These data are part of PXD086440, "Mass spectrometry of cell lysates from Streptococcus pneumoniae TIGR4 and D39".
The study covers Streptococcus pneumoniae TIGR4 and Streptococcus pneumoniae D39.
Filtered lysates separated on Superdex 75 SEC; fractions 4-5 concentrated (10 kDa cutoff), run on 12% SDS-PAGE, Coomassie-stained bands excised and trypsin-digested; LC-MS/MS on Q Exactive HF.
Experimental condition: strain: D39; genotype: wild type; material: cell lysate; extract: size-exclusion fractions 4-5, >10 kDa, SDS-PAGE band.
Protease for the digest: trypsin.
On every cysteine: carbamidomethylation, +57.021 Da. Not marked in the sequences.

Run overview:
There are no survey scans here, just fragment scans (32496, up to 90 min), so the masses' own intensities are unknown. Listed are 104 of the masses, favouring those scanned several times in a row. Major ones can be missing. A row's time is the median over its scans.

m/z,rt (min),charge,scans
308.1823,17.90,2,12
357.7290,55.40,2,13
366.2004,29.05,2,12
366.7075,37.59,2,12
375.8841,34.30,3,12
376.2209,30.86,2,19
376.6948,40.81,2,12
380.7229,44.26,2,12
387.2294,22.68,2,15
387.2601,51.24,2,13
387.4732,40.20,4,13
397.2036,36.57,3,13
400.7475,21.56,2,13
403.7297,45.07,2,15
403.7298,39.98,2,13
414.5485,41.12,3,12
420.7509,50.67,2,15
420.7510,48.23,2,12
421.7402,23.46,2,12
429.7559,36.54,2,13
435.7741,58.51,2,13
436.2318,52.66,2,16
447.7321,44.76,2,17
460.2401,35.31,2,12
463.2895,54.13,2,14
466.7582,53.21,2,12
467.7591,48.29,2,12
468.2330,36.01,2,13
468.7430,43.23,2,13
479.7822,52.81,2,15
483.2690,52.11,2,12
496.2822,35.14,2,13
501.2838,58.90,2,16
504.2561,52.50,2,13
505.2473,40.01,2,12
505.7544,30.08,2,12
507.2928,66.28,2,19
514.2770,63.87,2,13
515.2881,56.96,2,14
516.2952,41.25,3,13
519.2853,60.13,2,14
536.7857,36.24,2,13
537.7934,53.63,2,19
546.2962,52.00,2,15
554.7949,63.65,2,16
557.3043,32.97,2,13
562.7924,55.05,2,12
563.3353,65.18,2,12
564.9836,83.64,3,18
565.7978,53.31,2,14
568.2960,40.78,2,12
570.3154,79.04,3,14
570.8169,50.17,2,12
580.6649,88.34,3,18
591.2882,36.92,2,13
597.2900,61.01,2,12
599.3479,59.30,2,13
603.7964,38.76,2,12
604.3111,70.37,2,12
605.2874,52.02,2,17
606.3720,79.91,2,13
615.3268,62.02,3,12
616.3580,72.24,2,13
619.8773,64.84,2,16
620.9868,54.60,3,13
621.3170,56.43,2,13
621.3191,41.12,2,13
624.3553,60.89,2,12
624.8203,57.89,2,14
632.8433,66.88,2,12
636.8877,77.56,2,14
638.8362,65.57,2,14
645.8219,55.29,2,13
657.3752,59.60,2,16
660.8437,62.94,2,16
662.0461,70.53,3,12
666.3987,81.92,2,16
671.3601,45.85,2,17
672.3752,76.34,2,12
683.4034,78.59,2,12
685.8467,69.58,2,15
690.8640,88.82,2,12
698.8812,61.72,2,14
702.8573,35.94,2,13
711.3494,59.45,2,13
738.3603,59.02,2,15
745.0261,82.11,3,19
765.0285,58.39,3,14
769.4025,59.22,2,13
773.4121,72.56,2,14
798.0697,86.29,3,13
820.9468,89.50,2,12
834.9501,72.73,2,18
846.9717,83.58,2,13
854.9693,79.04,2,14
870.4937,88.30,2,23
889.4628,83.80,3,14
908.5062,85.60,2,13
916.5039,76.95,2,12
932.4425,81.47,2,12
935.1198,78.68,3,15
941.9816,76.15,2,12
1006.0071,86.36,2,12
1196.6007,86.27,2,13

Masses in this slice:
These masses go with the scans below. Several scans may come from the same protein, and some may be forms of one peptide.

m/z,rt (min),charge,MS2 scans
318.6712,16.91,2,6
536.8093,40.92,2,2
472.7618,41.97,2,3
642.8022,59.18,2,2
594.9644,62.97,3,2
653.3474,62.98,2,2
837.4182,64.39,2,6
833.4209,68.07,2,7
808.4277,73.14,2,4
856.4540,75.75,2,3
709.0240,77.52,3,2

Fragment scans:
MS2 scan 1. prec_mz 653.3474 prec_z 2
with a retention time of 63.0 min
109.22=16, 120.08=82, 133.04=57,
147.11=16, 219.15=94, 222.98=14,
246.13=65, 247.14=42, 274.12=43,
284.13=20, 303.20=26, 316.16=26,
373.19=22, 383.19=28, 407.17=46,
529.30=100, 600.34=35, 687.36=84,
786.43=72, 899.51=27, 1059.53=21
Assigned peaks: 120.08 [imm F] | 133.04 [imm C(cam)] | 147.11 [y1] | 219.15 [a2] | 246.13 [int. CL-CO] | 247.14 [b2] | 274.12 [int. CL] | 284.13 [int. PEG] | 303.20 [y3] | 373.19 [int. VCL] | 383.19 [int. PEGV] | 407.17 [b3] | 529.30 [y5] | 600.34 [y6] | 687.36 [y7] | 786.43 [y8] | 899.51 [y9] | 1059.53 [y10]
ID: FVCLVSAPEGVK
Match confidence: high, 99%
Not ruled out: none found
Protein: Uracil phosphoribosyltransferase (upp, Q8DQI3)

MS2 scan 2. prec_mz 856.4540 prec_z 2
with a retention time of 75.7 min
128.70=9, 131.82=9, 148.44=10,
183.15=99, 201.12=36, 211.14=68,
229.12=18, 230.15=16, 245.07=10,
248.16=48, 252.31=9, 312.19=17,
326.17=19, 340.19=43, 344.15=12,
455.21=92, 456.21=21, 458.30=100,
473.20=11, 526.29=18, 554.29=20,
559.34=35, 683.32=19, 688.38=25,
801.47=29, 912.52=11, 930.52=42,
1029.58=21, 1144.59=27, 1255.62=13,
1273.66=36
Assigned peaks: 183.15 [int. LP-CO] | 201.12 [a2] | 211.14 [int. LP] | 229.12 [b2] | 230.15 [y2-H2O] | 248.16 [y2] | 312.19 [int. TPI] | 326.17 [b3] | 340.19 [int. PLE] | 344.15 [int. EDV] | 455.21 [int. PLED] | 458.30 [y4] | 559.34 [y5] | 683.32 [b6] | 688.38 [y6] | 801.47 [y7] | 930.52 [y8] | 1029.58 [y9] | 1255.62 [y11-H2O] | 1273.66 [y11]
ID: DLPLEDVEIETPITK
Match confidence: high, 99%
Not ruled out: none found
Protein: Uracil phosphoribosyltransferase (upp, Q8DQI3)

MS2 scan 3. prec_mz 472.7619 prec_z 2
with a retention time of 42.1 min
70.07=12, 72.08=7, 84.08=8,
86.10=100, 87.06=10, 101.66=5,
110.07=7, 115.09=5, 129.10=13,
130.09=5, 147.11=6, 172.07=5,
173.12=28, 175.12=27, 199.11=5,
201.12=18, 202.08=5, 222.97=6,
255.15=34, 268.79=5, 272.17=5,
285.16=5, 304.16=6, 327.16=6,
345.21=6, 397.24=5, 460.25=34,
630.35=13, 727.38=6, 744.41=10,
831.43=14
Assigned peaks: 72.08 [imm V] | 86.10 [imm L/I] | 87.06 [imm N] | 172.07 [int. NG] | 175.12 [y1] | 201.12 [b2] | 202.08 [int. SN] | 304.16 [y2] | 460.25 [y4] | 630.35 [y6] | 727.38 [y7-NH3] | 744.41 [y7] | 831.43 [y8]
ID: ISNGIGVER
Match confidence: high, 99%
Not ruled out: none found
Protein: Large ribosomal subunit protein bL19 (rplS, Q04K32)

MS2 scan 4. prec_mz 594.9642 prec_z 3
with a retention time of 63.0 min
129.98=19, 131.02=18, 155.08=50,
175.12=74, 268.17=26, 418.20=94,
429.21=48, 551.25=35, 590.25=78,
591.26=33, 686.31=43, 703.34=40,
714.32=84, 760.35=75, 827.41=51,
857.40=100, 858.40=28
Assigned peaks: 155.08 [int. PG] | 175.12 [y1] | 418.20 [y4] | 429.21 [y9++] | 551.25 [b5] | 590.25 [y6] | 686.31 [y7-NH3] | 703.34 [y7] | 714.32 [b6] | 760.35 [y8] | 827.41 [b7] | 857.40 [y9]
ID: LNEHGYIVPGLGDAGDR
Match confidence: high, 99%
Not ruled out: none found
Protein: Uracil phosphoribosyltransferase (upp, Q8DQI3)

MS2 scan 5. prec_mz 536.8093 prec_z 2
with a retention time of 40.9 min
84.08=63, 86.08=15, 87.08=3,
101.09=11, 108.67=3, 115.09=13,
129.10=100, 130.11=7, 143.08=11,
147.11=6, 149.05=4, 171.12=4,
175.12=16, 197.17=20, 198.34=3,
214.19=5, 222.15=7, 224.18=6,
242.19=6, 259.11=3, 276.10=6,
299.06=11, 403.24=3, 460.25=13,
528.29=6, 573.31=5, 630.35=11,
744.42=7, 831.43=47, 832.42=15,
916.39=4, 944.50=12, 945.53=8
Compared with scan 3, the neutral mass is about 128.09 Da heavier. Recurring here: scan 3's y1, y4, y6 and y8.
Assigned peaks: 84.08 [imm K-NH3] | 175.12 [y1] | 214.19 [a2] | 224.18 [b2-H2O] | 242.19 [b2] | 403.24 [y3] | 460.25 [y4] | 528.29 [precursor-NH3++] | 630.35 [y6] | 831.43 [y8] | 944.50 [y9]
ID: KISNGIGVER
Match confidence: high, 99%
Not ruled out: none found
Protein: Large ribosomal subunit protein bL19 (rplS, Q04K32)

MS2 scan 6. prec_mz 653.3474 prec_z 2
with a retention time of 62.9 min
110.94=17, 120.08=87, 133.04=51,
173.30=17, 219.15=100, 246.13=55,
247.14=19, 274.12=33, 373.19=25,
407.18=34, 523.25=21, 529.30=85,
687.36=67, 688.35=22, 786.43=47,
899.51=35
The same precursor as scan 1 and at about the same time. Recurring here: that scan's b2, y5, y7, y8 and y9.
Assigned peaks: 120.08 [imm F] | 133.04 [imm C(cam)] | 219.15 [a2] | 247.14 [b2] | 529.30 [y5] | 687.36 [y7] | 688.35 [b6-H2O] | 786.43 [y8] | 899.51 [y9]
ID: FVCLVSAPEGVK
Match confidence: fairly high, 90%
Not ruled out: none found
Protein: Uracil phosphoribosyltransferase (upp, Q8DQI3)

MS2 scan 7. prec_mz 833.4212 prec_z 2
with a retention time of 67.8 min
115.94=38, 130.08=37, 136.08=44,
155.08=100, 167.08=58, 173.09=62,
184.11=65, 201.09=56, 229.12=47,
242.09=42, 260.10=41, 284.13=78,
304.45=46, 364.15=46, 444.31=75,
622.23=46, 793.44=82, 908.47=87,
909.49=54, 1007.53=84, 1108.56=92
Assigned peaks: 130.08 [y1-NH3] | 155.08 [b2-H2O] | 173.09 [b2] | 201.09 [int. EA] | 229.12 [int. DL] | 444.31 [y4] | 793.44 [y7] | 908.47 [y8] | 1007.53 [y9]
ID: ATEAGQTVDFSDLAIK
Match confidence: fairly high, 90%
Not ruled out: none found
Protein: Glycerol uptake facilitator protein, putative (SPD_1320, A0A0H2ZLY2)

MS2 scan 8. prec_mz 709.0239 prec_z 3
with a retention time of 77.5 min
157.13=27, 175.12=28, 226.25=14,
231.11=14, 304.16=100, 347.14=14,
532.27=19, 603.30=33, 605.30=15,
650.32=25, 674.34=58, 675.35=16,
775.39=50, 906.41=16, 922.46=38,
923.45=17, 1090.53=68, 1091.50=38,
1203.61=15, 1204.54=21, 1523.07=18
Assigned peaks: 157.13 [a2] | 175.12 [y1] | 304.16 [y2] | 532.27 [y4] | 603.30 [y5] | 650.32 [b6] | 674.34 [y6] | 775.39 [y7] | 922.46 [y8] | 1090.53 [b10] | 1203.61 [b11]
ID: ALQEAHPDVEIFTAALDER
Match confidence: high, 99%
Not ruled out: none found
Protein: Uracil phosphoribosyltransferase (upp, Q8DQI3)

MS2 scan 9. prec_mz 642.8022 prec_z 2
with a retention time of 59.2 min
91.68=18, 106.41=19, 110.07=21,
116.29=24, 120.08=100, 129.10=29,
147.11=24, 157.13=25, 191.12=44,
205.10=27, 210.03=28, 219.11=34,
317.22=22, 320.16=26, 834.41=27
Assigned peaks: 120.08 [imm F] | 129.10 [y1-H2O] | 147.11 [y1] | 191.12 [a2] | 219.11 [b2] | 317.22 [y3] | 320.16 [b3] | 834.41 [y7]
ID: FATMCEEVGIK
Match confidence: high, 99%
Not ruled out: none found
Protein: Biotin carboxylase (accC, A0A0H2ZNI3)

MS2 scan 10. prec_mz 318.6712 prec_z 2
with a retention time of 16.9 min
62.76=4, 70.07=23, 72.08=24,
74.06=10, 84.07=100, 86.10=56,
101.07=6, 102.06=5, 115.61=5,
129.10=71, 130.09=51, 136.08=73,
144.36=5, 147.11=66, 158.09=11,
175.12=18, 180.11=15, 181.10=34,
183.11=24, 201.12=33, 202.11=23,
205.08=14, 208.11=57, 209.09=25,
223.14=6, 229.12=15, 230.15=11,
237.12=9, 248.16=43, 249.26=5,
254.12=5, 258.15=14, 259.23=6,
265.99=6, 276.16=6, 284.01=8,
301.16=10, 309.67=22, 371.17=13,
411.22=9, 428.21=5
Assigned peaks: none
ID: not identified

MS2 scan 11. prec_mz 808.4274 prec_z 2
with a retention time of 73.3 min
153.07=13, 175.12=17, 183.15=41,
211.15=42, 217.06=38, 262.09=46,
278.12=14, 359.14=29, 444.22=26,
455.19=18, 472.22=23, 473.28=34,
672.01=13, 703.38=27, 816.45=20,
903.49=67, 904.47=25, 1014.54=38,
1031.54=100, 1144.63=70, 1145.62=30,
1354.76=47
Assigned peaks: 175.12 [y1] | 183.15 [int. PL-CO] | 211.15 [int. PL] | 262.09 [b2] | 359.14 [b3] | 444.22 [a4] | 455.19 [b4-NH3] | 472.22 [b4] | 473.28 [y4] | 703.38 [y6] | 816.45 [y7] | 903.49 [y8] | 1014.54 [b9] | 1031.54 [y9] | 1144.63 [y10] | 1354.76 [y12]
ID: M[Oxidation]NPLIQSLTEGQLR
Match confidence: high, 99%
Not ruled out: none found
Protein: Large ribosomal subunit protein bL19 (rplS, Q04K32)

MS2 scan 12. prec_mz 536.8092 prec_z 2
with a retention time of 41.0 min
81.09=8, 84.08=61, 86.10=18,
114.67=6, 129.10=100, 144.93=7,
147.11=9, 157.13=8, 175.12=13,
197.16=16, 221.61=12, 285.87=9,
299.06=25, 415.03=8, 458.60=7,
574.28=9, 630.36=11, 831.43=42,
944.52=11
Same precursor as scan 5 and at about the same time. Recurring here: that scan's y1, y6, y8 and y9.
Assigned peaks: 84.08 [imm K-NH3] | 86.10 [imm L/I] | 175.12 [y1] | 630.36 [y6] | 831.43 [y8] | 944.52 [y9]
ID: KISNGIGVER
Match confidence: fairly high, 90%
Not ruled out: none found
Protein: Large ribosomal subunit protein bL19 (rplS, Q04K32)

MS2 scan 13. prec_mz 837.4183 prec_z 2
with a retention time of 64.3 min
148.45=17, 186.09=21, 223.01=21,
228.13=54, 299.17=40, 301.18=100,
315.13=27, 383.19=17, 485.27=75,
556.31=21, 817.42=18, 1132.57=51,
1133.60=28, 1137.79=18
Assigned peaks: 228.13 [b2] | 299.17 [b3] | 301.18 [y3] | 315.13 [int. NAE] | 485.27 [y5] | 556.31 [y6] | 817.42 [y8] | 1132.57 [y11]
ID: INAENPAFNFAPSPGK
Match confidence: fairly high, 90%
Not ruled out: none found
Protein: Biotin carboxylase (accC, A0A0H2ZNI3)

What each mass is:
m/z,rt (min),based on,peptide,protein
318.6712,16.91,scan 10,not assigned,-
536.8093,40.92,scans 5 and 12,KISNGIGVER,rplS
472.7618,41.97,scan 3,ISNGIGVER,rplS
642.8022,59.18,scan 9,FATMCEEVGIK,accC
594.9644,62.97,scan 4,LNEHGYIVPGLGDAGDR,upp
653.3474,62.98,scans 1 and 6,FVCLVSAPEGVK,upp
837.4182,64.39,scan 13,INAENPAFNFAPSPGK,accC
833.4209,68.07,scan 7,ATEAGQTVDFSDLAIK,"Glycerol uptake facilitator protein, putative (A0A0H2ZLY2)"
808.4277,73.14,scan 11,M[Oxidation]NPLIQSLTEGQLR,rplS
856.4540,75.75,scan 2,DLPLEDVEIETPITK,upp
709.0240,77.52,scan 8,ALQEAHPDVEIFTAALDER,upp

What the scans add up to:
- Scans 1, 2, 4, 6 and 8: 4 peptides of Uracil phosphoribosyltransferase (upp, Q8DQI3). These scans cover residues 47-61 and 157-204 of its 209 residues.
- Scans 3, 5, 11 and 12: 3 peptides of Large ribosomal subunit protein bL19 (rplS, Q04K32). These scans cover residues 1-14 and 63-72 of its 115 residues.
- Scans 9 and 13: 2 peptides of Biotin carboxylase (accC, A0A0H2ZNI3). These scans cover residues 91-101 and 340-355 of its 455 residues.